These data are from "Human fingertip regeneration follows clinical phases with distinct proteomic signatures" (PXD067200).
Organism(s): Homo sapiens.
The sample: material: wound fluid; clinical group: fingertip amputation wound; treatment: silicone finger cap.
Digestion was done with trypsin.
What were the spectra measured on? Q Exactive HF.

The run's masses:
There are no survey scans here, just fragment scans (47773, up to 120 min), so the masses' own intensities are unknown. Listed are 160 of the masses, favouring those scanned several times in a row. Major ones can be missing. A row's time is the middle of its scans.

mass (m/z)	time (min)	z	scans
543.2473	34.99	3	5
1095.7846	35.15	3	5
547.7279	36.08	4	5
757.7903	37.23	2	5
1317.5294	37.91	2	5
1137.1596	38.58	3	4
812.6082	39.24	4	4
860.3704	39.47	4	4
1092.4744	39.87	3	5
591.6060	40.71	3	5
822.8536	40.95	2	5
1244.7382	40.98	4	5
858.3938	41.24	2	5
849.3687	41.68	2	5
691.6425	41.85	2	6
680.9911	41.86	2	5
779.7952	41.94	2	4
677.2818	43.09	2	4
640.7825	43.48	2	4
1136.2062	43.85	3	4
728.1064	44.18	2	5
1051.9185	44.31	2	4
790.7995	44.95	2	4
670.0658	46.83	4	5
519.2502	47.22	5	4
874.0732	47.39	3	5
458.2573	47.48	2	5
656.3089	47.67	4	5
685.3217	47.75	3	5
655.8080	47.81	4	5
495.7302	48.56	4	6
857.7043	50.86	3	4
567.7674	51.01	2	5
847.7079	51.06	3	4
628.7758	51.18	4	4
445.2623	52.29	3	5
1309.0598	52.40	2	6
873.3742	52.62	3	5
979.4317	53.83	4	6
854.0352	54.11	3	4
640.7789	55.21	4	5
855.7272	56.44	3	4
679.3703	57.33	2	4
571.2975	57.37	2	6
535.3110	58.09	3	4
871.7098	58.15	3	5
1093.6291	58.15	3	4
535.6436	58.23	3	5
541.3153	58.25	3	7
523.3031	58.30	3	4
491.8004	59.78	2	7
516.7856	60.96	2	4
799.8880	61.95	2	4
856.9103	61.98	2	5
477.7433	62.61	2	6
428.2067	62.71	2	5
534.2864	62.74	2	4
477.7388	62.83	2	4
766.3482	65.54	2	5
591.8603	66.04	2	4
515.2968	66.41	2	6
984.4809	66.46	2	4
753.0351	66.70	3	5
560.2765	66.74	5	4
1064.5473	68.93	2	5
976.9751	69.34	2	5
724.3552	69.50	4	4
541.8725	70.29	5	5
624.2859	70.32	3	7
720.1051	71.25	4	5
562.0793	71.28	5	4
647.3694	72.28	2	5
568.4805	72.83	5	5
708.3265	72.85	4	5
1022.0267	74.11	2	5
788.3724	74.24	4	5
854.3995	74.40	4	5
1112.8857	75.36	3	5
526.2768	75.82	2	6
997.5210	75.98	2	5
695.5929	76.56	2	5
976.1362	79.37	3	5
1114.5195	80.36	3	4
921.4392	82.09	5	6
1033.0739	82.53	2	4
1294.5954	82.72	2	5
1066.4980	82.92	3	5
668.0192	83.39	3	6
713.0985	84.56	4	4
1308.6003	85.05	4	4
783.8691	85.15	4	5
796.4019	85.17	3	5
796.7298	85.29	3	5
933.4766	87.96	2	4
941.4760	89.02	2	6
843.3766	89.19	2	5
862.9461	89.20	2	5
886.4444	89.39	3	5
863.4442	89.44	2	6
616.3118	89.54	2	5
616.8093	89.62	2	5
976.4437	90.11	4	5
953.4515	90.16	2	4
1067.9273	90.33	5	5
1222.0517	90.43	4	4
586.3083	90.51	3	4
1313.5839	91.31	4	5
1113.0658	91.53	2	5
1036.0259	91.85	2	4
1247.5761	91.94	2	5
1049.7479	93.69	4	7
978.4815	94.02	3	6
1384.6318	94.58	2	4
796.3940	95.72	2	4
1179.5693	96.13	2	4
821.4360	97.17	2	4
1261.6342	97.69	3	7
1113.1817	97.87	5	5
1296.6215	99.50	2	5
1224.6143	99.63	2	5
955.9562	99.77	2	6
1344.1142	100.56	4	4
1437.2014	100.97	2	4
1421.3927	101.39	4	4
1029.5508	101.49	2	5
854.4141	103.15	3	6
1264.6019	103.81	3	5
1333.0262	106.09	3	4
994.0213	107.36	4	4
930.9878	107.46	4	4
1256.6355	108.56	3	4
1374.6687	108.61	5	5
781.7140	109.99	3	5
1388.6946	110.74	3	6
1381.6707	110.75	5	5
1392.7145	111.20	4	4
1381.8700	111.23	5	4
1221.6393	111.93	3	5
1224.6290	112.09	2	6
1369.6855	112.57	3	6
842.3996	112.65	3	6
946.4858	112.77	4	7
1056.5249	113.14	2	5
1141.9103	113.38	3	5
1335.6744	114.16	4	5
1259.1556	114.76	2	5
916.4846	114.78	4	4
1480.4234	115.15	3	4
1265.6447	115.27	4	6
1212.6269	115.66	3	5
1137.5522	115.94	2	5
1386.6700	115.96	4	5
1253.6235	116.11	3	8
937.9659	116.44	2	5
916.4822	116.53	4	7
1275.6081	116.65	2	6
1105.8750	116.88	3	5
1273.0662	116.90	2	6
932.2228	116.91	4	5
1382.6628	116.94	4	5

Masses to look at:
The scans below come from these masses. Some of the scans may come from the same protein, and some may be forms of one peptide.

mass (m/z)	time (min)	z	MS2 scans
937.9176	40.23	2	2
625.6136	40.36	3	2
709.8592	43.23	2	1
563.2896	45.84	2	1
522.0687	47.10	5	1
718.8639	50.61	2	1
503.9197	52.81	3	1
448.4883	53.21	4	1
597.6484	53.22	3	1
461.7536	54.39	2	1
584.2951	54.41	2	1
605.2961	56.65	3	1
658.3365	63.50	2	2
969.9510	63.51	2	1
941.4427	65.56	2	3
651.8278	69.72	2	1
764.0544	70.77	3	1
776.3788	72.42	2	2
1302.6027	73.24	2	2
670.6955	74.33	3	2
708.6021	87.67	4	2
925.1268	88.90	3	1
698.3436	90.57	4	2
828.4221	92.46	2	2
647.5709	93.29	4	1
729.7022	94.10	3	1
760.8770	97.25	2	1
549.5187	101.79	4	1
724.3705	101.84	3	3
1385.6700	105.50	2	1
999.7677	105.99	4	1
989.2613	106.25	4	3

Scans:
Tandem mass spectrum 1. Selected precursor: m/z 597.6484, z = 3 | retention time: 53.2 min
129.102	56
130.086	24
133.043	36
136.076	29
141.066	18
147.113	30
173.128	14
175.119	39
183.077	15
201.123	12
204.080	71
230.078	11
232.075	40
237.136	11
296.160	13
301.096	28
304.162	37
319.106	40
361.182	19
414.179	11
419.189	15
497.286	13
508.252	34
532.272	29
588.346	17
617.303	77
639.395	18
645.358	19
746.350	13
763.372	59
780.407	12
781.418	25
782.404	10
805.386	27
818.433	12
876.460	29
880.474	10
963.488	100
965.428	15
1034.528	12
Fragment ions: 175.119 (y(1) +R) | 639.395 (y(5))
Matches:
* SSDFHVHQTITHLLR (prob. 60%)
* something unlisted (prob. 40%)
Likely co-fragmented peptide: DNC[Carbamidomethyl]C[Carbamidomethyl]ILDER/2 at m/z 597.75, with 230.078 (b(2)) | 304.162 (y(2)) | 419.189 (y(3)) | 532.272 (y(4)) | 645.358 (y(5)) | 805.386 (y(6))

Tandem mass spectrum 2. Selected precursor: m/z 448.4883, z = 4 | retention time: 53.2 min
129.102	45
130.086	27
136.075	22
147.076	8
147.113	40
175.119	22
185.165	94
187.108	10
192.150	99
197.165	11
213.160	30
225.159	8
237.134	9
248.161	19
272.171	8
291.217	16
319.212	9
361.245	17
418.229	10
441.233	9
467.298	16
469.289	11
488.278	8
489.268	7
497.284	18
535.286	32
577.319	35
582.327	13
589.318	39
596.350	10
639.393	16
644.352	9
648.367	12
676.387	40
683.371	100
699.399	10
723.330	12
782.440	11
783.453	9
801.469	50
Fragment ions: 175.119 (y(1) +R) | 639.393 (y(5)) | 147.076 (a(2))
Matches:
* SSDFHVHQTITHLLR (prob. 60%)
* something unlisted (prob. 40%)

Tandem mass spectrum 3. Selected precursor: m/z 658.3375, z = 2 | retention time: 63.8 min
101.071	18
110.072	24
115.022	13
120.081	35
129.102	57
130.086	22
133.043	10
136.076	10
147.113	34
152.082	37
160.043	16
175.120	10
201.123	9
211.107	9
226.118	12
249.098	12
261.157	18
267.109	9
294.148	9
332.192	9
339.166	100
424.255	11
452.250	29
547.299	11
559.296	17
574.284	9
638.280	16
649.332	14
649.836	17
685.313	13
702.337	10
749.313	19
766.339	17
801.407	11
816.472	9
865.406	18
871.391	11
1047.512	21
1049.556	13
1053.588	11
Fragment ions: 147.113 (y(1) +K) | 261.157 (y(2) +N) | 332.192 (y(3) +A) | 1049.556 (y(9)) | 267.109 (b(2) +[Acetyl]-HS) | 871.391 (b(7)) | 129.102 (y(1)-H2O) | 130.086 (y(1)-NH3) | 249.098 (b(2)-H2O) | 152.082 (a(1)) | 649.332 (precursor-H2O(2+)) | 110.072 (Imm-H) | 120.081 (Imm-F) | 649.836 (precursor-H2O(2+)+i)
Matches:
* [Acetyl]-HSTIFENLANK (prob. 80%)
* something unlisted (prob. 20%)

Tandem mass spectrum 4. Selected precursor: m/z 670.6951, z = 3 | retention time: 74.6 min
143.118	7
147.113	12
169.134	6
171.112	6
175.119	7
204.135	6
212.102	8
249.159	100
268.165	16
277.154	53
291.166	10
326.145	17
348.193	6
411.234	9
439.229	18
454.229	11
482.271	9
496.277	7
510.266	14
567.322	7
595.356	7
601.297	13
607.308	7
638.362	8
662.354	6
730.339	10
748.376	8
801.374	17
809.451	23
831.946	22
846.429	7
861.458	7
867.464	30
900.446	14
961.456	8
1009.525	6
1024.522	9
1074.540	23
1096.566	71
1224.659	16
Fragment ions: 147.113 (y(1) +K) | 291.166 (y(3) +GS) | 454.229 (y(4) +Y) | 601.297 (y(5) +F) | 730.339 (y(6) +E) | 801.374 (y(7) +A) | 900.446 (y(8) +V) | 1096.566 (y(10) +PV) | 1224.659 (y(11) +K) | 831.946 (y(15)(2+)) | 867.464 (y(16)(2+) +A) | 277.154 (b(2) +YL) | 348.193 (b(3) +A) | 249.159 (a(2)) | 143.118 (int VA-CO) | 171.112 (int VA) | 212.102 (int PN) | 326.145 (int PNN) | 439.229 (int PNNL) | 496.277 (int PVVAE) | 567.322 (int PNNLK)
Matches:
* YLAPNNLKPVVAEFYGSK (prob. 99%)

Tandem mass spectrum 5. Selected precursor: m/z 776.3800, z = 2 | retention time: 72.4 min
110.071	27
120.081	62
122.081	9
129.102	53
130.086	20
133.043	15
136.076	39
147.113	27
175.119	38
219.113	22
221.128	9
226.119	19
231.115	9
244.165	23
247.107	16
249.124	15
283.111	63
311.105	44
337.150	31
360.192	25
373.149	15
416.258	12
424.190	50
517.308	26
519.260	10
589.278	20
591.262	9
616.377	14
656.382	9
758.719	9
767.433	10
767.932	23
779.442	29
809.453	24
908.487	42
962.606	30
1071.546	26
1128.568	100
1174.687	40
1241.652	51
Fragment ions: no assignments
Matches: unidentified

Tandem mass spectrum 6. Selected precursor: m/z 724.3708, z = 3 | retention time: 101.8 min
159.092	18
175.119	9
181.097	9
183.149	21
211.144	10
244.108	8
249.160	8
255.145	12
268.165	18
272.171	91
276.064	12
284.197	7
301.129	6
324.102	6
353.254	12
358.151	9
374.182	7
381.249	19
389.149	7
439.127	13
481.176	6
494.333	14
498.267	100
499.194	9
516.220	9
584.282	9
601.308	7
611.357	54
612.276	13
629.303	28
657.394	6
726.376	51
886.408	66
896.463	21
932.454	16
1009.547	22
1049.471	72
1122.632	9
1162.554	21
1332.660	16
Fragment ions: 175.119 (y(1) +R) | 272.171 (y(2) +P) | 498.267 (y(4) +PE) | 611.357 (y(5) +L) | 726.376 (y(6) +D) | 886.408 (y(7) +C[Carbamidomethyl]) | 1049.471 (y(8) +Y) | 1162.554 (y(9) +L) | 1332.660 (y(11) +GL) | 516.220 (b(5)) | 629.303 (b(6) +I) | 896.463 (b(9) +PIG) | 1009.547 (b(10) +L) | 1122.632 (b(11) +L) | 255.145 (y(2)-NH3) | 499.194 (b(5)-NH3) | 612.276 (b(6)-NH3) | 601.308 (a(6)) | 183.149 (int IP-CO) | 211.144 (int IP) | 244.108 (int GW) | 268.165 (int PIG) | 276.064 (int C[Carbamidomethyl]D) | 284.197 (int IGL) | 301.129 (int WN) | 324.102 (int YC[Carbamidomethyl]) | 358.151 (int GWN) | 381.249 (int IPIG) | 389.149 (int C[Carbamidomethyl]DL) | 439.127 (int YC[Carbamidomethyl]D) | 494.333 (int PIGLL) | 657.394 (int PIGLLY) | 159.092 (Imm-W)
Matches:
* SAGWNIPIGLLYC[Carbamidomethyl]DLPEPR (prob. 99%)

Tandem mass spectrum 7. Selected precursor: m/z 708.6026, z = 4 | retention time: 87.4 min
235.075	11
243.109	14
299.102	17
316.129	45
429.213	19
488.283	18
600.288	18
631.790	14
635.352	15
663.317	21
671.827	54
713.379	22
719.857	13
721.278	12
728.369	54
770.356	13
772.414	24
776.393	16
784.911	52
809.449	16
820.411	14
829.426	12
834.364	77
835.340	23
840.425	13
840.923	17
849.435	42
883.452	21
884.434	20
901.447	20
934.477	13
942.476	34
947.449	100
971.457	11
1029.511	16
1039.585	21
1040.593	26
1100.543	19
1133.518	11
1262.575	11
Fragment ions: no assignments
Matches: unidentified

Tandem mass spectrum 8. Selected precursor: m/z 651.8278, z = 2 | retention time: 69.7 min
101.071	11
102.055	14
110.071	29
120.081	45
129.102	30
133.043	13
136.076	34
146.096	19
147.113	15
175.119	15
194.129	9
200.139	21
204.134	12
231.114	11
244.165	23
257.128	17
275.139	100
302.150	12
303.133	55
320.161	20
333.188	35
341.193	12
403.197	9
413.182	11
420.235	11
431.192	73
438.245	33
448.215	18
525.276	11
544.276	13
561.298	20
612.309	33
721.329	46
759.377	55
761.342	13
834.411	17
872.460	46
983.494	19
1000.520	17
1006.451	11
Fragment ions: 147.113 (y(1) +K) | 204.134 (y(2) +G) | 341.193 (y(3) +H) | 438.245 (y(4) +P) | 525.276 (y(5) +S) | 612.309 (y(6) +S) | 759.377 (y(7) +F) | 872.460 (y(8) +L) | 1000.520 (y(9) +Q) | 303.133 (b(2) +[Delta:H(2)C(2)]-EF) | 431.192 (b(3) +Q) | 544.276 (b(4) +L) | 129.102 (y(1)-H2O) | 420.235 (y(4)-H2O) | 983.494 (y(9)-NH3) | 413.182 (b(3)-H2O) | 761.342 (b(6)-NH3) | 275.139 (a(2)) | 403.197 (a(3)) | 101.071 (Imm-Q) | 102.055 (Imm-E) | 110.071 (Imm-H) | 120.081 (Imm-F)
Matches:
* [Delta:H(2)C(2)]-EFQLFSSPHGK (prob. 90%)

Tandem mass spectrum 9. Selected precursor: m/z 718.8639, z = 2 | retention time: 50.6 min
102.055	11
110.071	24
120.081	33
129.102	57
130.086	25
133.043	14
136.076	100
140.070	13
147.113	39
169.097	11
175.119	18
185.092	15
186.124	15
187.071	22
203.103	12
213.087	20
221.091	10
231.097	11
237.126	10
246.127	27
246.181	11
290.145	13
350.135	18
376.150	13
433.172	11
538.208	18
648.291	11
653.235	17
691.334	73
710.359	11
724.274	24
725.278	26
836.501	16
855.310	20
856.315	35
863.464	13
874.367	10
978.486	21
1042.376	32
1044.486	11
Fragment ions: 147.113 (y(1) +K) | 246.181 (y(2) +V) | 863.464 (y(9)) | 978.486 (y(10) +D) | 874.367 (b(8)) | 1044.486 (b(10) +VA) | 129.102 (y(1)-H2O) | 130.086 (y(1)-NH3) | 133.043 (a(1)) | 246.127 (a(2)) | 710.359 (precursor-NH3(2+)) | 120.081 (Imm-F)
Matches:
* C[Carbamidomethyl]LK[Carbamidomethyl]DGAGDVAFVK (prob. 55%)
* [Carbamidomethyl]-C[Carbamidomethyl]LKDGAGDVAFVK (prob. 15%)
* something unlisted (prob. 30%)

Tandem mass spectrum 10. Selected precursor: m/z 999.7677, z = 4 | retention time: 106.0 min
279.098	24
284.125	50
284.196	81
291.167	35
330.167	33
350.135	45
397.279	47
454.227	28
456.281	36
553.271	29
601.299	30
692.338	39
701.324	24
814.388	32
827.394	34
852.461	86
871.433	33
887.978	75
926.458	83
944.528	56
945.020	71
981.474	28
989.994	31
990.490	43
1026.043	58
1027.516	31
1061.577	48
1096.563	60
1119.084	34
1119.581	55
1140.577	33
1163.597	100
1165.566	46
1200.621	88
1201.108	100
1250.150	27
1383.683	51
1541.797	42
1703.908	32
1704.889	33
Fragment ions: no assignments
Matches: none found

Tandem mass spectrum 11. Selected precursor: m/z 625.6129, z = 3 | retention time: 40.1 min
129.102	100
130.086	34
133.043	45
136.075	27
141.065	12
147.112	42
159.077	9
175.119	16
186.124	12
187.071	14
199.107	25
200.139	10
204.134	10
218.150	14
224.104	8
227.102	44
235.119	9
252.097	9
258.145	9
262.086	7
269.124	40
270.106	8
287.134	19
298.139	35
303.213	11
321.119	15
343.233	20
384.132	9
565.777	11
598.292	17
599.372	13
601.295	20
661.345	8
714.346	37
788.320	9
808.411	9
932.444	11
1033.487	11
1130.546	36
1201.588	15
Fragment ions: 147.112 (y(1) +K) | 343.233 (y(3) +PV) | 932.444 (y(7)) | 1033.487 (y(8) +T) | 1130.546 (y(9) +P) | 565.777 (y(9)(2+)) | 1201.588 (y(10) +A) | 601.295 (y(10)(2+)) | 714.346 (y(12)(2+) +PE) | 187.071 (b(2) +EG) | 129.102 (y(1)-H2O) | 130.086 (y(1)-NH3) | 270.106 (b(3)-H2O) | 159.077 (a(2)) | 298.139 (int PEA) | 788.320 (int PTDEC[Carbamidomethyl]K[Carbamidomethyl]) | 133.043 (Imm-C(cam))
Matches:
* EGTC[Carbamidomethyl]PEAPTDEC[Carbamidomethyl]K[Carbamidomethyl]PVK (prob. 45%)
* EGTC[Carbamidomethyl]PEAPTDE[Carbamidomethyl]C[Carbamidomethyl]KPVK (prob. 15%)
* EGTC[Carbamidomethyl]PEAPTD[Carbamidomethyl]EC[Carbamidomethyl]KPVK (prob. 15%)
* something unlisted (prob. 25%)

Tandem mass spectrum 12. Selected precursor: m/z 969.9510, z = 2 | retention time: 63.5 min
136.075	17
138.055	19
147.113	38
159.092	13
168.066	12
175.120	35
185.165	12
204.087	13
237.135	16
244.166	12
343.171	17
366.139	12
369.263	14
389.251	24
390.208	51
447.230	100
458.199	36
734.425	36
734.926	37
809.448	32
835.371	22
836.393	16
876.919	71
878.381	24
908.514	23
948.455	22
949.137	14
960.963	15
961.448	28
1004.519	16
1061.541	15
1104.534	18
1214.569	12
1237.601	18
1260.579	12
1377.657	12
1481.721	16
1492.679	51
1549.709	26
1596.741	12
Fragment ions: 175.120 (y(1) +R) | 390.208 (y(3) +NT) | 835.371 (y(6) +C[Carbamidomethyl]LD[Carbamidomethyl]) | 948.455 (y(7) +L) | 1061.541 (y(8) +L) | 1481.721 (y(11) +QYE) | 1596.741 (y(12) +D) | 876.919 (y(13)(2+) +R) | 343.171 (b(3) +ADR) | 458.199 (b(4) +D) | 878.381 (b(7) +QYE) | 1104.534 (b(9) +LL) | 1377.657 (b(11) +C[Carbamidomethyl]L) | 1549.709 (b(12) +D[Carbamidomethyl]) | 960.963 (precursor-H2O(2+)) | 961.448 (precursor-NH3(2+)) | 136.075 (Imm-Y)
Matches:
* ADRDQYELLC[Carbamidomethyl]LD[Carbamidomethyl]NTR (prob. 60%)
* something unlisted (prob. 40%)

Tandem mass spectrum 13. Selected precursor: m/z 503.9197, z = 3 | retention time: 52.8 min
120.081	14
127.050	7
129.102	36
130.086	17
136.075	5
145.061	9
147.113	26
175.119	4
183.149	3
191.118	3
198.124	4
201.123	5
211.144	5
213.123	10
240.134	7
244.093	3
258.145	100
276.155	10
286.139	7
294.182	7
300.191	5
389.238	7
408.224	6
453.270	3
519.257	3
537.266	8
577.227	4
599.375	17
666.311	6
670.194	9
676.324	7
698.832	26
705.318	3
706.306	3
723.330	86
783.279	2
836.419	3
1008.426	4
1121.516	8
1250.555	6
Fragment ions: 147.113 (y(1) +K) | 258.145 (b(2) +KE) | 1250.555 (b(11)) | 129.102 (y(1)-H2O) | 130.086 (y(1)-NH3) | 240.134 (b(2)-H2O)
Matches:
* KEEKVDELC[Trioxidation]GALK (prob. 35%)
* something unlisted (prob. 65%)

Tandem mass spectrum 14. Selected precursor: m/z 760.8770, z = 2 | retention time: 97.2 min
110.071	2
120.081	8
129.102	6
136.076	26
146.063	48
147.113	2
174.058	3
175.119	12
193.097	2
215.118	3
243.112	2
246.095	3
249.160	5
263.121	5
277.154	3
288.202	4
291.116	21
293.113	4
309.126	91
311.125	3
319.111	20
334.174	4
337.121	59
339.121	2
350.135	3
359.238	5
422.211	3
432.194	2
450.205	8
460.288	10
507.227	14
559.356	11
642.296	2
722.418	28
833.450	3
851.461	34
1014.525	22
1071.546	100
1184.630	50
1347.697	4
Fragment ions: 175.119 (y(1) +R) | 288.202 (y(2) +I) | 359.238 (y(3) +A) | 460.288 (y(4) +T) | 559.356 (y(5) +V) | 722.418 (y(6) +Y) | 851.461 (y(7) +E) | 1014.525 (y(8) +Y) | 1071.546 (y(9) +G) | 1184.630 (y(10) +L) | 1347.697 (y(11) +Y) | 174.058 (b(1) +[Acetyl]-M) | 337.121 (b(2) +Y) | 450.205 (b(3) +L) | 507.227 (b(4) +G) | 833.450 (y(7)-H2O) | 319.111 (b(2)-H2O) | 432.194 (b(3)-H2O) | 146.063 (a(1)) | 309.126 (a(2)) | 422.211 (a(3)) | 249.160 (int YL-CO) | 277.154 (int YL) | 293.113 (int YE) | 334.174 (int YLG) | 350.135 (int GYE) | 136.076 (Imm-Y)
Matches:
* [Acetyl]-MYLGYEYVTAIR (prob. 70%)
* something unlisted (prob. 30%)

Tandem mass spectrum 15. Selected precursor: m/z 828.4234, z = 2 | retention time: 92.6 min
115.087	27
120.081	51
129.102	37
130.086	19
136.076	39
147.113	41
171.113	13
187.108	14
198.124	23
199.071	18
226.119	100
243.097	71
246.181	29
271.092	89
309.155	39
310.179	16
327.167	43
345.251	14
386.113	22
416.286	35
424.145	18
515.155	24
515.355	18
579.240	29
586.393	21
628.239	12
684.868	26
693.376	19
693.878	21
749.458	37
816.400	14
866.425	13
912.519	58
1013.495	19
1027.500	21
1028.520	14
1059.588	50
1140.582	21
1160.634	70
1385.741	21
Fragment ions: 147.113 (y(1) +K) | 246.181 (y(2) +V) | 345.251 (y(3) +V) | 416.286 (y(4) +A) | 515.355 (y(5) +V) | 586.393 (y(6) +A) | 749.458 (y(7) +Y) | 912.519 (y(8) +Y) | 1059.588 (y(9) +F) | 1160.634 (y(10) +T) | 1385.741 (y(12) +PQ) | 693.376 (y(12)(2+)) | 271.092 (b(2) +[Delta:H(2)C(2)]-ED) | 129.102 (y(1)-H2O) | 130.086 (y(1)-NH3) | 684.868 (y(12)-NH3(2+)) | 579.240 (b(5)-H2O) | 243.097 (a(2)) | 171.113 (int AV) | 198.124 (int PQ-CO) | 226.119 (int PQ) | 309.155 (int PQT-H2O) | 327.167 (int PQT) | 120.081 (Imm-F) | 136.076 (Imm-Y) | 693.878 (y(12)(2+)+i)
Matches:
* [Delta:H(2)C(2)]-EDPQTFYYAVAVVK (prob. 85%)
* something unlisted (prob. 15%)

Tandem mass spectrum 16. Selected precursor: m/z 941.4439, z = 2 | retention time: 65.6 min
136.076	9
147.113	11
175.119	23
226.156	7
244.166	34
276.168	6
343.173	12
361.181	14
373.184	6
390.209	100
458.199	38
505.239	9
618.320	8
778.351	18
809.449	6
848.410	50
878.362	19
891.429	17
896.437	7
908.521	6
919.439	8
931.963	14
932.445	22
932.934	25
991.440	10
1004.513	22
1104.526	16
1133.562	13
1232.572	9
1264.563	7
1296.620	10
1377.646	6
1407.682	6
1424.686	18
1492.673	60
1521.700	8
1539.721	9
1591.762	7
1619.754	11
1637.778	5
Fragment ions: 175.119 (y(1) +R) | 276.168 (y(2) +T) | 390.209 (y(3) +N) | 505.239 (y(4) +D) | 618.320 (y(5) +L) | 778.351 (y(6) +C[Carbamidomethyl]) | 891.429 (y(7) +L) | 1004.513 (y(8) +L) | 1133.562 (y(9) +E) | 1296.620 (y(10) +Y) | 1424.686 (y(11) +Q) | 1539.721 (y(12) +D) | 848.410 (y(13)(2+) +R) | 343.173 (b(3) +ADR) | 458.199 (b(4) +D) | 878.362 (b(7) +QYE) | 991.440 (b(8) +L) | 1104.526 (b(9) +L) | 1264.563 (b(10) +C[Carbamidomethyl]) | 1377.646 (b(11) +L) | 1492.673 (b(12) +D) | 373.184 (y(3)-NH3) | 1521.700 (y(12)-H2O) | 932.445 (precursor-H2O(2+)) | 932.934 (precursor-NH3(2+)) | 136.076 (Imm-Y)
Matches:
* ADRDQYELLC[Carbamidomethyl]LDNTR (prob. 99%)

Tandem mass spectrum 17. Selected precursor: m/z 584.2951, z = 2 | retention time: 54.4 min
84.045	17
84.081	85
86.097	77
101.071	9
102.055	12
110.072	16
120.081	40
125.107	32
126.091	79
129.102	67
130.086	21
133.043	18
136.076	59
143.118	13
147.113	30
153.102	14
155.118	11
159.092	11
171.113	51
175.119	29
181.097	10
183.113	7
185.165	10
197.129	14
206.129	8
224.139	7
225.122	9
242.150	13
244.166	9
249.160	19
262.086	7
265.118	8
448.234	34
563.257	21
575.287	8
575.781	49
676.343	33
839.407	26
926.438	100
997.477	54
Fragment ions: 175.119 (y(1) +R) | 448.234 (y(3) +C[Carbamidomethyl]I) | 563.257 (y(4) +D) | 676.343 (y(5) +L) | 839.407 (y(6) +Y) | 926.438 (y(7) +S) | 997.477 (y(8) +A) | 171.113 (b(1) +[Acetyl]-K) | 242.150 (b(2) +A) | 224.139 (b(2)-H2O) | 225.122 (b(2)-NH3) | 143.118 (a(1)) | 575.287 (precursor-H2O(2+)) | 575.781 (precursor-NH3(2+)) | 84.081 (Imm-K-NH3) | 86.097 (Imm-L/I) | 133.043 (Imm-C(cam)) | 136.076 (Imm-Y)
Matches:
* [Acetyl]-KASYLDC[Carbamidomethyl]IR (prob. 90%)

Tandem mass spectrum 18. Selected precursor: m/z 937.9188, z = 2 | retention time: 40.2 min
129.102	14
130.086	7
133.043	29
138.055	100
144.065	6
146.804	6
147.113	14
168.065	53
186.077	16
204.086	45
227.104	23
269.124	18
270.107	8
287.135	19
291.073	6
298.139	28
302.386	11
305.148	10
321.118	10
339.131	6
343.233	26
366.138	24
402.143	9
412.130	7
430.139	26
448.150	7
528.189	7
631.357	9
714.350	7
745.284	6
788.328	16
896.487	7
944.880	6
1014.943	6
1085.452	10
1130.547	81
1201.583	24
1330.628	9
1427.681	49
Fragment ions: 147.113 (y(1) +K) | 343.233 (y(3) +PV) | 631.357 (y(5) +C[Carbamidomethyl]K) | 1130.547 (y(9)) | 1201.583 (y(10) +A) | 1330.628 (y(11) +E) | 1427.681 (y(12) +P) | 714.350 (y(12)(2+)) | 448.150 (b(4)) | 745.284 (b(7) +PEA) | 129.102 (y(1)-H2O) | 130.086 (y(1)-NH3) | 270.107 (b(3)-H2O) | 430.139 (b(4)-H2O) | 298.139 (int PEA) | 788.328 (int PTDE[Carbamidomethyl]C[Carbamidomethyl]K) | 133.043 (Imm-C(cam))
Matches:
* EGTC[Carbamidomethyl]PEAPTDE[Carbamidomethyl]C[Carbamidomethyl]KPVK (prob. 15%)
* EGTC[Carbamidomethyl]PEAPTD[Carbamidomethyl]EC[Carbamidomethyl]KPVK (prob. 15%)
* something unlisted (prob. 70%)

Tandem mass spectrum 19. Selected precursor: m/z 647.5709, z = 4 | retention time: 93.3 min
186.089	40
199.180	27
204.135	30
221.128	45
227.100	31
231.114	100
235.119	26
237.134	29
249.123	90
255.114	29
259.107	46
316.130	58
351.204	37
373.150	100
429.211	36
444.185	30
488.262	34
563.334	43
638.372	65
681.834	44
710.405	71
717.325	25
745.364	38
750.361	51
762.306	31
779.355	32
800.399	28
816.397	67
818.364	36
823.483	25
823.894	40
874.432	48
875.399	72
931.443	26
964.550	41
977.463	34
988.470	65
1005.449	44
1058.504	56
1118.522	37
Fragment ions: 204.135 (y(2) +GK) | 351.204 (y(3) +F) | 488.262 (y(4) +H) | 745.364 (y(6) +QE) | 249.123 (y(6)(3+)) | 816.397 (y(7) +A) | 1058.504 (y(9) +NQ) | 800.399 (y(13)(2+)) | 762.306 (b(7)) | 875.399 (b(8) +L) | 988.470 (b(9) +I) | 373.150 (b(7)-NH3(2+)) | 977.463 (b(17)-NH3(2+)) | 429.211 (int IWE)
Matches:
* [Carbamidomethyl]-SMGGKEDLIWELLNQAQEHFGK (prob. 15%)
* SMGGK[Carbamidomethyl]EDLIWELLNQAQEHFGK (prob. 10%)
* something unlisted (prob. 75%)

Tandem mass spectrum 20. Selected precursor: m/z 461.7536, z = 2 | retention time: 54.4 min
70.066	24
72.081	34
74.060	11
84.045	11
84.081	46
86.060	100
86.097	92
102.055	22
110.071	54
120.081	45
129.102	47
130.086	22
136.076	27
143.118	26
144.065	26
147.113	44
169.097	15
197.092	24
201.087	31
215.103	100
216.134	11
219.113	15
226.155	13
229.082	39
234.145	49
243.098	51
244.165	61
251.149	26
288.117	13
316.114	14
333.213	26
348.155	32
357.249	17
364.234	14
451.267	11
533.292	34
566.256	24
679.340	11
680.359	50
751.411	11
Fragment ions: 147.113 (y(1) +K) | 244.165 (y(2) +P) | 357.249 (y(3) +L) | 566.256 (b(5)) | 679.340 (b(6) +L) | 129.102 (y(1)-H2O) | 130.086 (y(1)-NH3) | 226.155 (y(2)-H2O) | 102.055 (a(1)) | 70.066 (Imm-P) | 84.045 (Imm-E-H2O) | 84.081 (Imm-K-NH3) | 86.097 (Imm-L/I) | 110.071 (Imm-H)
Matches:
* [Acetyl]-SLGEHLPK (prob. 40%)
* something unlisted (prob. 60%)

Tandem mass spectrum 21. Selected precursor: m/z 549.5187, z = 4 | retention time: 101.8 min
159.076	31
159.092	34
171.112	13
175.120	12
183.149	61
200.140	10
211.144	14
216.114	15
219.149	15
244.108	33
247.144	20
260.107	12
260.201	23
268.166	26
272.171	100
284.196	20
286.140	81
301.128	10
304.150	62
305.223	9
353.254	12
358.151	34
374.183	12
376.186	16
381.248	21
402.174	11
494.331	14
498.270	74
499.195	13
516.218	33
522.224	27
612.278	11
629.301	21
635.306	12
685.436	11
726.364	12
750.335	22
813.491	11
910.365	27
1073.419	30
Against scan 6, the neutral mass is about 23.96 Da heavier. Recurring here: scan 6's b(5), b(6), y(1) and y(2). Shifted by that mass: scan 6's y(4) to 522.224, y(5) to 635.306, y(6) to 750.335, y(7) to 910.365, y(8) to 1073.419.
Fragment ions: 175.120 (y(1) +R) | 272.171 (y(2) +P) | 522.224 (y(4) +PE[Cation:Al]) | 635.306 (y(5) +L) | 750.335 (y(6) +D) | 910.365 (y(7) +C[Carbamidomethyl]) | 1073.419 (y(8) +Y) | 159.076 (b(2) +SA) | 402.174 (b(4) +GW) | 516.218 (b(5) +N) | 629.301 (b(6) +I) | 726.364 (b(7) +P) | 499.195 (b(5)-NH3) | 612.278 (b(6)-NH3) | 374.183 (a(4)) | 268.166 (int PIG) | 284.196 (int IGL) | 358.151 (int GWN) | 381.248 (int IPIG) | 494.331 (int PIGLL) | 159.092 (Imm-W)
Matches:
* SAGWNIPIGLLYC[Carbamidomethyl]DLPEPR with an aluminium ion in place of three protons (+23.958 Da); the site is not settled (prob. 90%)

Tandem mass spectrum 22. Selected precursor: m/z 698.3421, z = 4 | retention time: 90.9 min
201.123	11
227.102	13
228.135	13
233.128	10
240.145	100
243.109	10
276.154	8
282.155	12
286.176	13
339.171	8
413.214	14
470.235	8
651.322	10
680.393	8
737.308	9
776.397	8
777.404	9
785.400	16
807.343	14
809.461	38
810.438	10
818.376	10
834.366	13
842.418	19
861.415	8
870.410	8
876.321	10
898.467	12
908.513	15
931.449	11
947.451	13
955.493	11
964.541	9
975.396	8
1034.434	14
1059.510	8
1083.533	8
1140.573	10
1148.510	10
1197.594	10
Fragment ions: no assignments
Matches: unidentified

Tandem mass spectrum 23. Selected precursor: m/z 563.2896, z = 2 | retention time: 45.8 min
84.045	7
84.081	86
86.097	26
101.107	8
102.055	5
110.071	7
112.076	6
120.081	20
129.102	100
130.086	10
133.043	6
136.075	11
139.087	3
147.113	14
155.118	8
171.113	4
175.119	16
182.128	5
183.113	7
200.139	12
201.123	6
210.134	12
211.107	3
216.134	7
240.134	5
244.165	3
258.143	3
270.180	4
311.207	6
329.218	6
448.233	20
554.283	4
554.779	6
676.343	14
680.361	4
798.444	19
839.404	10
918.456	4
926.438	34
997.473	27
Against scan 17, the neutral mass is about 42.01 Da lighter. The peaks in common include scan 17's y(1), y(3), y(5), y(6), y(7) and y(8). Moved by the same mass: that scan's b(2) to 200.139.
Fragment ions: 175.119 (y(1) +R) | 448.233 (y(3) +C[Carbamidomethyl]I) | 676.343 (y(5) +LD) | 839.404 (y(6) +Y) | 926.438 (y(7) +S) | 997.473 (y(8) +A) | 200.139 (b(2) +KA) | 182.128 (b(2)-H2O) | 183.113 (b(2)-NH3) | 101.107 (a(1)) | 554.283 (precursor-H2O(2+)) | 554.779 (precursor-NH3(2+)) | 84.081 (Imm-K-NH3) | 86.097 (Imm-L/I) | 133.043 (Imm-C(cam)) | 136.075 (Imm-Y)
Matches:
* KASYLDC[Carbamidomethyl]IR (prob. 99%)

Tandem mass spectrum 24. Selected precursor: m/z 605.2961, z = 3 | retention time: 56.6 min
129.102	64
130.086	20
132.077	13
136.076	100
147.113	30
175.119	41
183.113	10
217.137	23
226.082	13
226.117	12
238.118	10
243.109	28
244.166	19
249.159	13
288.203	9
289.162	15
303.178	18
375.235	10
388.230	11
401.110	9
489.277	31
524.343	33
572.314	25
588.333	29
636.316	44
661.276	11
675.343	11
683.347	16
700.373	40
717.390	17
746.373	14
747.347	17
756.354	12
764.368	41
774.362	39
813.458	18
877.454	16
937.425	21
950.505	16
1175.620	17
Fragment ions: 175.119 (y(1) +R) | 288.203 (y(2) +L) | 375.235 (y(3) +S) | 489.277 (y(4) +N) | 636.316 (y(5) +M[Oxidation]) | 764.368 (y(6) +Q) | 877.454 (y(7) +L) | 661.276 (b(6)) | 774.362 (b(7) +L) | 937.425 (b(8) +Y) | 572.314 (y(5)-CH4SO) | 700.373 (y(6)-CH4SO) | 747.347 (y(6)-NH3) | 813.458 (y(7)-CH4SO) | 756.354 (b(7)-H2O) | 136.076 (Imm-Y)
Matches:
* DN[Deamidated]SKNTLYLQM[Oxidation]NSLR (prob. 65%)
* DNSKN[Deamidated]TLYLQM[Oxidation]NSLR (prob. 30%)

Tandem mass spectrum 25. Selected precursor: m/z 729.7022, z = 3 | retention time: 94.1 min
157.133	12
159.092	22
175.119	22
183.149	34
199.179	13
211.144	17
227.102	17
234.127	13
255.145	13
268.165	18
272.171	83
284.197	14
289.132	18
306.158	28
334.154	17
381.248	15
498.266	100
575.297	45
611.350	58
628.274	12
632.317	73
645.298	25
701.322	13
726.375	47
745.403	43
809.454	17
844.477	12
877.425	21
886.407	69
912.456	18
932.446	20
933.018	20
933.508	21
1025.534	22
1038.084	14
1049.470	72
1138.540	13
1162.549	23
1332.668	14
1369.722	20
Compared with scan 6, this peptide measures about 15.99 Da heavier. Shared peaks include scan 6's y(2), y(4), y(5), y(6), y(7), y(8), y(9) and y(11). Moved by the same mass: that scan's b(6) to 645.298, b(9) to 912.456, b(10) to 1025.534.
Fragment ions: 175.119 (y(1) +R) | 272.171 (y(2) +P) | 498.266 (y(4) +PE) | 611.350 (y(5) +L) | 726.375 (y(6) +D) | 886.407 (y(7) +C[Carbamidomethyl]) | 1049.470 (y(8) +Y) | 1162.549 (y(9) +L) | 1332.668 (y(11) +GL) | 645.298 (b(6)) | 912.456 (b(9) +PIG) | 1025.534 (b(10) +L) | 255.145 (y(2)-NH3) | 628.274 (b(6)-NH3) | 183.149 (int IP-CO) | 211.144 (int IP) | 227.102 (int PE) | 268.165 (int PIG) | 284.197 (int IGL) | 381.248 (int IPIG) | 159.092 (Imm-W)
Matches:
* SAGW[Oxidation]NIPIGLLYC[Carbamidomethyl]DLPEPR (prob. 70%)
* something unlisted (prob. 30%)

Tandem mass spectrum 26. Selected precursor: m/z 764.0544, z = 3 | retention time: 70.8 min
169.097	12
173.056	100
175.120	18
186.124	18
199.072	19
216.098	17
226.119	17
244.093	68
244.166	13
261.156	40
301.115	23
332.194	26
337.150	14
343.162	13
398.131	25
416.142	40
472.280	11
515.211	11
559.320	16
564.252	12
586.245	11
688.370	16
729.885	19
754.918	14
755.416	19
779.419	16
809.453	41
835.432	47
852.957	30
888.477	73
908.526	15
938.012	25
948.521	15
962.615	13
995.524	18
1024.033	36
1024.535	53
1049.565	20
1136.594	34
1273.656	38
Fragment ions: 261.156 (y(2) +NK) | 332.194 (y(3) +A) | 559.320 (y(5) +NL) | 688.370 (y(6) +E) | 835.432 (y(7) +F) | 948.521 (y(8) +I) | 1049.565 (y(9) +T) | 1136.594 (y(10) +S) | 1273.656 (y(11) +H) | 729.885 (y(12)(2+) +K[Carbamidomethyl]) | 779.419 (y(13)(2+) +V) | 852.957 (y(14)(2+) +F) | 888.477 (y(15)(2+) +A) | 938.012 (y(16)(2+) +V) | 995.524 (y(17)(2+) +D) | 1024.033 (y(18)(2+) +G) | 173.056 (b(2) +DG) | 244.093 (b(3) +A) | 301.115 (b(4) +G) | 416.142 (b(5) +D) | 515.211 (b(6) +V) | 586.245 (b(7) +A) | 398.131 (b(5)-H2O) | 216.098 (a(3)) | 343.162 (int AGDV) | 1024.535 (y(18)(2+)+i)
Matches:
* DGAGDVAFVK[Carbamidomethyl]HSTIFENLANK (prob. 85%)
* something unlisted (prob. 15%)

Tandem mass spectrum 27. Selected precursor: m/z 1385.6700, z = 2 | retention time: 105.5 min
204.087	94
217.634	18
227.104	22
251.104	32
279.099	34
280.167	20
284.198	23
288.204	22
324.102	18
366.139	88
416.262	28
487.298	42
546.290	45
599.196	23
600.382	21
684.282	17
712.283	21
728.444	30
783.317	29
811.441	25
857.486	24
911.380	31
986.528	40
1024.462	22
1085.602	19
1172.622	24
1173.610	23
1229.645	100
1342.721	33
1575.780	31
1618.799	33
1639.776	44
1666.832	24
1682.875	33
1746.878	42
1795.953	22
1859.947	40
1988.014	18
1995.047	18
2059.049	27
Fragment ions: 288.204 (y(2) +LR) | 416.262 (y(3) +Q) | 487.298 (y(4) +A) | 600.382 (y(5) +L) | 728.444 (y(6) +Q) | 857.486 (y(7) +E) | 986.528 (y(8) +E) | 1085.602 (y(9) +V) | 1172.622 (y(10) +S) | 1229.645 (y(11) +G) | 1342.721 (y(12) +I) | 1618.799 (y(14) +EM[Oxidation]) | 1746.878 (y(15) +Q) | 1859.947 (y(16) +I) | 1988.014 (y(17) +Q) | 2059.049 (y(18) +A) | 324.102 (b(2) +YC[Carbamidomethyl]) | 599.196 (b(4) +M[Oxidation]Q) | 712.283 (b(5) +L) | 783.317 (b(6) +A) | 911.380 (b(7) +Q) | 1024.462 (b(8) +I) | 1682.875 (y(15)-CH4SO) | 1795.953 (y(16)-CH4SO) | 1995.047 (y(18)-CH4SO) | 684.282 (a(5))
Matches:
* YC[Carbamidomethyl]M[Oxidation]QLAQIQEM[Oxidation]IGSVEEQLAQLR (prob. 99%)

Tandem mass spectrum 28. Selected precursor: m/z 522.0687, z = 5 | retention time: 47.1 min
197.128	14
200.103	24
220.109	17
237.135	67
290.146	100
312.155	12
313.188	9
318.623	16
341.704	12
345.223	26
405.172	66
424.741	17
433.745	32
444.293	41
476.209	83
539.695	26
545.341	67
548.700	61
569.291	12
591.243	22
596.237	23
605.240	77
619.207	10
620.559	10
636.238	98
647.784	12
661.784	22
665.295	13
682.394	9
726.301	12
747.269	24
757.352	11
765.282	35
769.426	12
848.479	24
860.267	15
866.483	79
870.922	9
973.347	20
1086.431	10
Fragment ions: 345.223 (y(3) +VAR) | 444.293 (y(4) +V) | 545.341 (y(5) +T) | 682.394 (y(6) +H) | 341.704 (y(6)(2+)) | 769.426 (y(7) +S) | 866.483 (y(8) +P) | 433.745 (y(8)(2+)) | 569.291 (b(5)) | 665.295 (b(10)(2+)) | 757.352 (b(12)(2+) +LA) | 870.922 (b(14)(2+) +QV) | 848.479 (y(8)-H2O) | 424.741 (y(8)-H2O(2+)) | 312.155 (int PVD) | 313.188 (int LAQ)
Matches:
* KPVDEYK[Carbamidomethyl]DC[Carbamidomethyl]HLAQVPSHTVVAR (prob. 15%)
* KPVDEYKDC[Carbamidomethyl]H[Carbamidomethyl]LAQVPSHTVVAR (prob. 15%)
* KPVDEYKD[Carbamidomethyl]C[Carbamidomethyl]HLAQVPSHTVVAR (prob. 5%)
* something unlisted (prob. 65%)

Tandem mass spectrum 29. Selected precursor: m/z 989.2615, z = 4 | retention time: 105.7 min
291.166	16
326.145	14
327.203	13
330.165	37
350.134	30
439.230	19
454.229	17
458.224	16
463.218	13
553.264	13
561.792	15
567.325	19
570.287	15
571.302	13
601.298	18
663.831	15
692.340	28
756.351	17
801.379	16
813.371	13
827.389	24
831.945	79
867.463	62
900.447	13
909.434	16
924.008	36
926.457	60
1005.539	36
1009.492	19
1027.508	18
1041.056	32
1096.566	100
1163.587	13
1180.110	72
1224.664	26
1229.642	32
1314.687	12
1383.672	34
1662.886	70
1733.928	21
Against scan 4, the neutral mass is about 1943.95 Da heavier. Shared peaks include scan 4's y(4), y(5), y(7), y(8), y(10), y(11), y(15)(2+) and y(16)(2+).
Fragment ions: 291.166 (y(3) +GSK) | 454.229 (y(4) +Y) | 601.298 (y(5) +F) | 801.379 (y(7) +AE) | 900.447 (y(8) +V) | 1096.566 (y(10) +PV) | 1224.664 (y(11) +K) | 1662.886 (y(15)) | 831.945 (y(15)(2+)) | 1733.928 (y(16) +A) | 867.463 (y(16)(2+)) | 924.008 (y(17)(2+) +L) | 1005.539 (y(18)(2+) +Y) | 1041.056 (y(19)(2+) +A) | 1180.110 (y(21)(2+) +YD) | 1229.642 (y(22)(2+) +V) | 1314.687 (y(24)(2+) +GL) | 327.203 (b(4)) | 570.287 (b(6) +NE) | 756.351 (b(8) +AD) | 827.389 (b(9) +A) | 926.457 (b(10) +V) | 1027.508 (b(11) +T) | 1383.672 (b(15)) | 553.264 (b(6)-NH3) | 909.434 (b(10)-NH3) | 1009.492 (b(11)-H2O) | 326.145 (int PNN) | 330.165 (int TLD) | 350.134 (int YDA) | 439.230 (int PNNL) | 463.218 (int DAYL) | 567.325 (int PNNLK)
Matches:
* AIAANEADAVTLDAGLVYDAYLAPNNLKPVVAEFYGSK (prob. 99%)

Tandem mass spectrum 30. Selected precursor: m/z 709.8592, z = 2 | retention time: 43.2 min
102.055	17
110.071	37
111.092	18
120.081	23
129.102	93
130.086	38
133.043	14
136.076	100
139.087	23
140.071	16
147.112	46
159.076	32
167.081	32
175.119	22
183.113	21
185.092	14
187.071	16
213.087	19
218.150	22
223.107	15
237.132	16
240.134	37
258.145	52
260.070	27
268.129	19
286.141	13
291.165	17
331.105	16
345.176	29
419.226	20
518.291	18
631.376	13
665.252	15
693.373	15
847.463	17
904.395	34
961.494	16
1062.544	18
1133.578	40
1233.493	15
Fragment ions: 147.112 (y(1) +K) | 291.165 (y(3) +SG) | 419.226 (y(4) +Q) | 518.291 (y(5) +V) | 631.376 (y(6) +L) | 961.494 (y(9) +NSE) | 1062.544 (y(10) +T) | 1133.578 (y(11) +A) | 286.141 (b(2) +E[Carbamidomethyl]V) | 129.102 (y(1)-H2O) | 130.086 (y(1)-NH3) | 268.129 (b(2)-H2O) | 159.076 (a(1)) | 258.145 (a(2)) | 102.055 (Imm-E)
Matches:
* E[Carbamidomethyl]VATNSELVQSGK (prob. 45%)
* [Carbamidomethyl]-EVATNSELVQSGK (prob. 40%)

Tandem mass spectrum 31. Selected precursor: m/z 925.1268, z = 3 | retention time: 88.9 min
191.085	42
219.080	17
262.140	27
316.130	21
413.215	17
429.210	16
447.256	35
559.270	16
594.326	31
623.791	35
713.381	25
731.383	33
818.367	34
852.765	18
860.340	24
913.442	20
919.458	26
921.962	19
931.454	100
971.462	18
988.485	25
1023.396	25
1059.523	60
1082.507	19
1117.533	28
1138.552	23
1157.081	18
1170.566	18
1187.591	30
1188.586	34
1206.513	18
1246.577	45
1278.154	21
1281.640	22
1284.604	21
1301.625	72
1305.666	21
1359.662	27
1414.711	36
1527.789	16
Fragment ions: 262.140 (y(2) +DK) | 447.256 (y(4) +GK) | 594.326 (y(5) +F) | 731.383 (y(6) +H) | 988.485 (y(8) +QE) | 1059.523 (y(9) +A) | 1187.591 (y(10) +Q) | 1301.625 (y(11) +N) | 1414.711 (y(12) +L) | 1527.789 (y(13) +L) | 921.962 (y(15)(2+) +WE) | 1157.081 (y(19)(2+)) | 1278.154 (y(22)(2+) +GGK) | 219.080 (b(2) +SM) | 818.367 (b(8)) | 931.454 (b(9) +I) | 1117.533 (b(10) +W) | 559.270 (b(10)(2+)) | 1246.577 (b(11) +E) | 623.791 (b(11)(2+)) | 1359.662 (b(12) +L) | 713.381 (y(6)-H2O) | 971.462 (y(8)-NH3) | 1170.566 (y(10)-NH3) | 1284.604 (y(11)-NH3) | 913.442 (b(9)-H2O) | 191.085 (a(2)) | 919.458 (precursor-NH3(3+)) | 316.130 (int WE) | 429.210 (int IWE) | 1188.586 (y(10)+i)
Matches:
* SMGGKEDLIWELLNQAQEHFGKDK (prob. 99%)

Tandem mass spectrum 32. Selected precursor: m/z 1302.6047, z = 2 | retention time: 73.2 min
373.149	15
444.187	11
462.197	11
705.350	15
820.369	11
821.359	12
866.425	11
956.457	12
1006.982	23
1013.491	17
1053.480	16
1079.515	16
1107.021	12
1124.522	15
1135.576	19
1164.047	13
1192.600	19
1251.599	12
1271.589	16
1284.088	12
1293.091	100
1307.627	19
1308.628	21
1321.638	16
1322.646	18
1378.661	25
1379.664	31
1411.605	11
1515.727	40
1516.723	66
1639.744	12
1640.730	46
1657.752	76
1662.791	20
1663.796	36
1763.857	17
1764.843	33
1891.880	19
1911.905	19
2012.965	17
Fragment ions: 1379.664 (y(15))
Matches:
* SAVVSGSSRM[Oxidation]SC[Carbamidomethyl]VARSGGAGGGAC[Carbamidomethyl]GFR (prob. 25%)
* NFIMEGGAM[Oxidation]VLADGGVVC[Carbamidomethyl]IDEFDK at M+1 (prob. 25%)
* something unlisted (prob. 50%)

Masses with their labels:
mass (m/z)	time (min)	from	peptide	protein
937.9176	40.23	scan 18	EGTC[Carbamidomethyl]PEAPTDE[Carbamidomethyl]C[Carbamidomethyl]KPVK (only a guess)	TF, if the peptide is right
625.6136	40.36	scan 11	EGTC[Carbamidomethyl]PEAPTDEC[Carbamidomethyl]K[Carbamidomethyl]PVK (only a guess)	TF, if the peptide is right
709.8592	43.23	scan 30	E[Carbamidomethyl]VATNSELVQSGK (site uncertain)	KRT14 (or a close relative)
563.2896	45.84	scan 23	KASYLDC[Carbamidomethyl]IR	TF
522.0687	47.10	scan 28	KPVDEYK[Carbamidomethyl]DC[Carbamidomethyl]HLAQVPSHTVVAR (only a guess)	TF, if the peptide is right
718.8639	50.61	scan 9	C[Carbamidomethyl]LK[Carbamidomethyl]DGAGDVAFVK (uncertain)	TF, if the peptide is right
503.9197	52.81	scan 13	KEEKVDELC[Trioxidation]GALK (only a guess)	TXNDC2, if the peptide is right
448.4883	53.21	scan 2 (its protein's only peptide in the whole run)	SSDFHVHQTITHLLR (uncertain)	ALOX5, if the peptide is right (rests on one peptide)
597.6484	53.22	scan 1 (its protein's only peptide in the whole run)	SSDFHVHQTITHLLR (uncertain)	ALOX5, if the peptide is right (rests on one peptide)
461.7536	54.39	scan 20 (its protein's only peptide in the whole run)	[Acetyl]-SLGEHLPK (only a guess)	LCP2, if the peptide is right (rests on one peptide)
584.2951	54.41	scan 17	[Acetyl]-KASYLDC[Carbamidomethyl]IR	TF
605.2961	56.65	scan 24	DN[Deamidated]SKNTLYLQM[Oxidation]NSLR (site uncertain)	IGHV3-23 (or a close relative)
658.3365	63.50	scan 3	[Acetyl]-HSTIFENLANK (uncertain)	TF, if the peptide is right
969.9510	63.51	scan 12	ADRDQYELLC[Carbamidomethyl]LD[Carbamidomethyl]NTR (uncertain)	TF, if the peptide is right
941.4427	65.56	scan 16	ADRDQYELLC[Carbamidomethyl]LDNTR	TF
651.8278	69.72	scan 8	[Delta:H(2)C(2)]-EFQLFSSPHGK	TF
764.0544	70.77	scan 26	DGAGDVAFVK[Carbamidomethyl]HSTIFENLANK	TF
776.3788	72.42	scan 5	unassigned	-
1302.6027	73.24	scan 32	SAVVSGSSRM[Oxidation]SC[Carbamidomethyl]VARSGGAGGGAC[Carbamidomethyl]GFR (only a guess)	-
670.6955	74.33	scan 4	YLAPNNLKPVVAEFYGSK	TF
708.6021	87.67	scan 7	unassigned	-
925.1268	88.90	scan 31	SMGGKEDLIWELLNQAQEHFGKDK	TF
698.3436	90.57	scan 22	unassigned	-
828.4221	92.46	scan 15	[Delta:H(2)C(2)]-EDPQTFYYAVAVVK	TF
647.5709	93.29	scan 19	[Carbamidomethyl]-SMGGKEDLIWELLNQAQEHFGK (only a guess)	TF, if the peptide is right
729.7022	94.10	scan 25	SAGW[Oxidation]NIPIGLLYC[Carbamidomethyl]DLPEPR (uncertain)	TF, if the peptide is right
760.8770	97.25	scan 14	[Acetyl]-MYLGYEYVTAIR (uncertain)	TF, if the peptide is right
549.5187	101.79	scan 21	SAGWNIPIGLLYC[Carbamidomethyl]DLPEPR plus an aluminium ion in place of three protons (+23.958 Da), site not determined	TF
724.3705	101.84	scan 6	SAGWNIPIGLLYC[Carbamidomethyl]DLPEPR	TF
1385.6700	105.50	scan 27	YC[Carbamidomethyl]M[Oxidation]QLAQIQEM[Oxidation]IGSVEEQLAQLR	KRT14 (or a close relative)
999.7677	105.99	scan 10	unassigned	-
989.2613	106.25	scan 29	AIAANEADAVTLDAGLVYDAYLAPNNLKPVVAEFYGSK	TF

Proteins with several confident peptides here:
- Scans 4, 6, 8, 15, 16, 17, 21, 23, 26, 29 and 31: 9 peptides of Serotransferrin (TF, P02787). These scans cover residues 61-121, 144-162, 216-251, 274-297 and 300-310 of its 698 residues. Scans 3, 9, 11, 12, 14, 18, 19, 25 and 28 may belong here too.
- Scans 27 and 30: 2 peptides of Keratin, type I cytoskeletal 14 (KRT14, P02533). These scans cover residues 316-328 and 366-388 of its 472 residues. 1 of the peptides could also come from a close relative.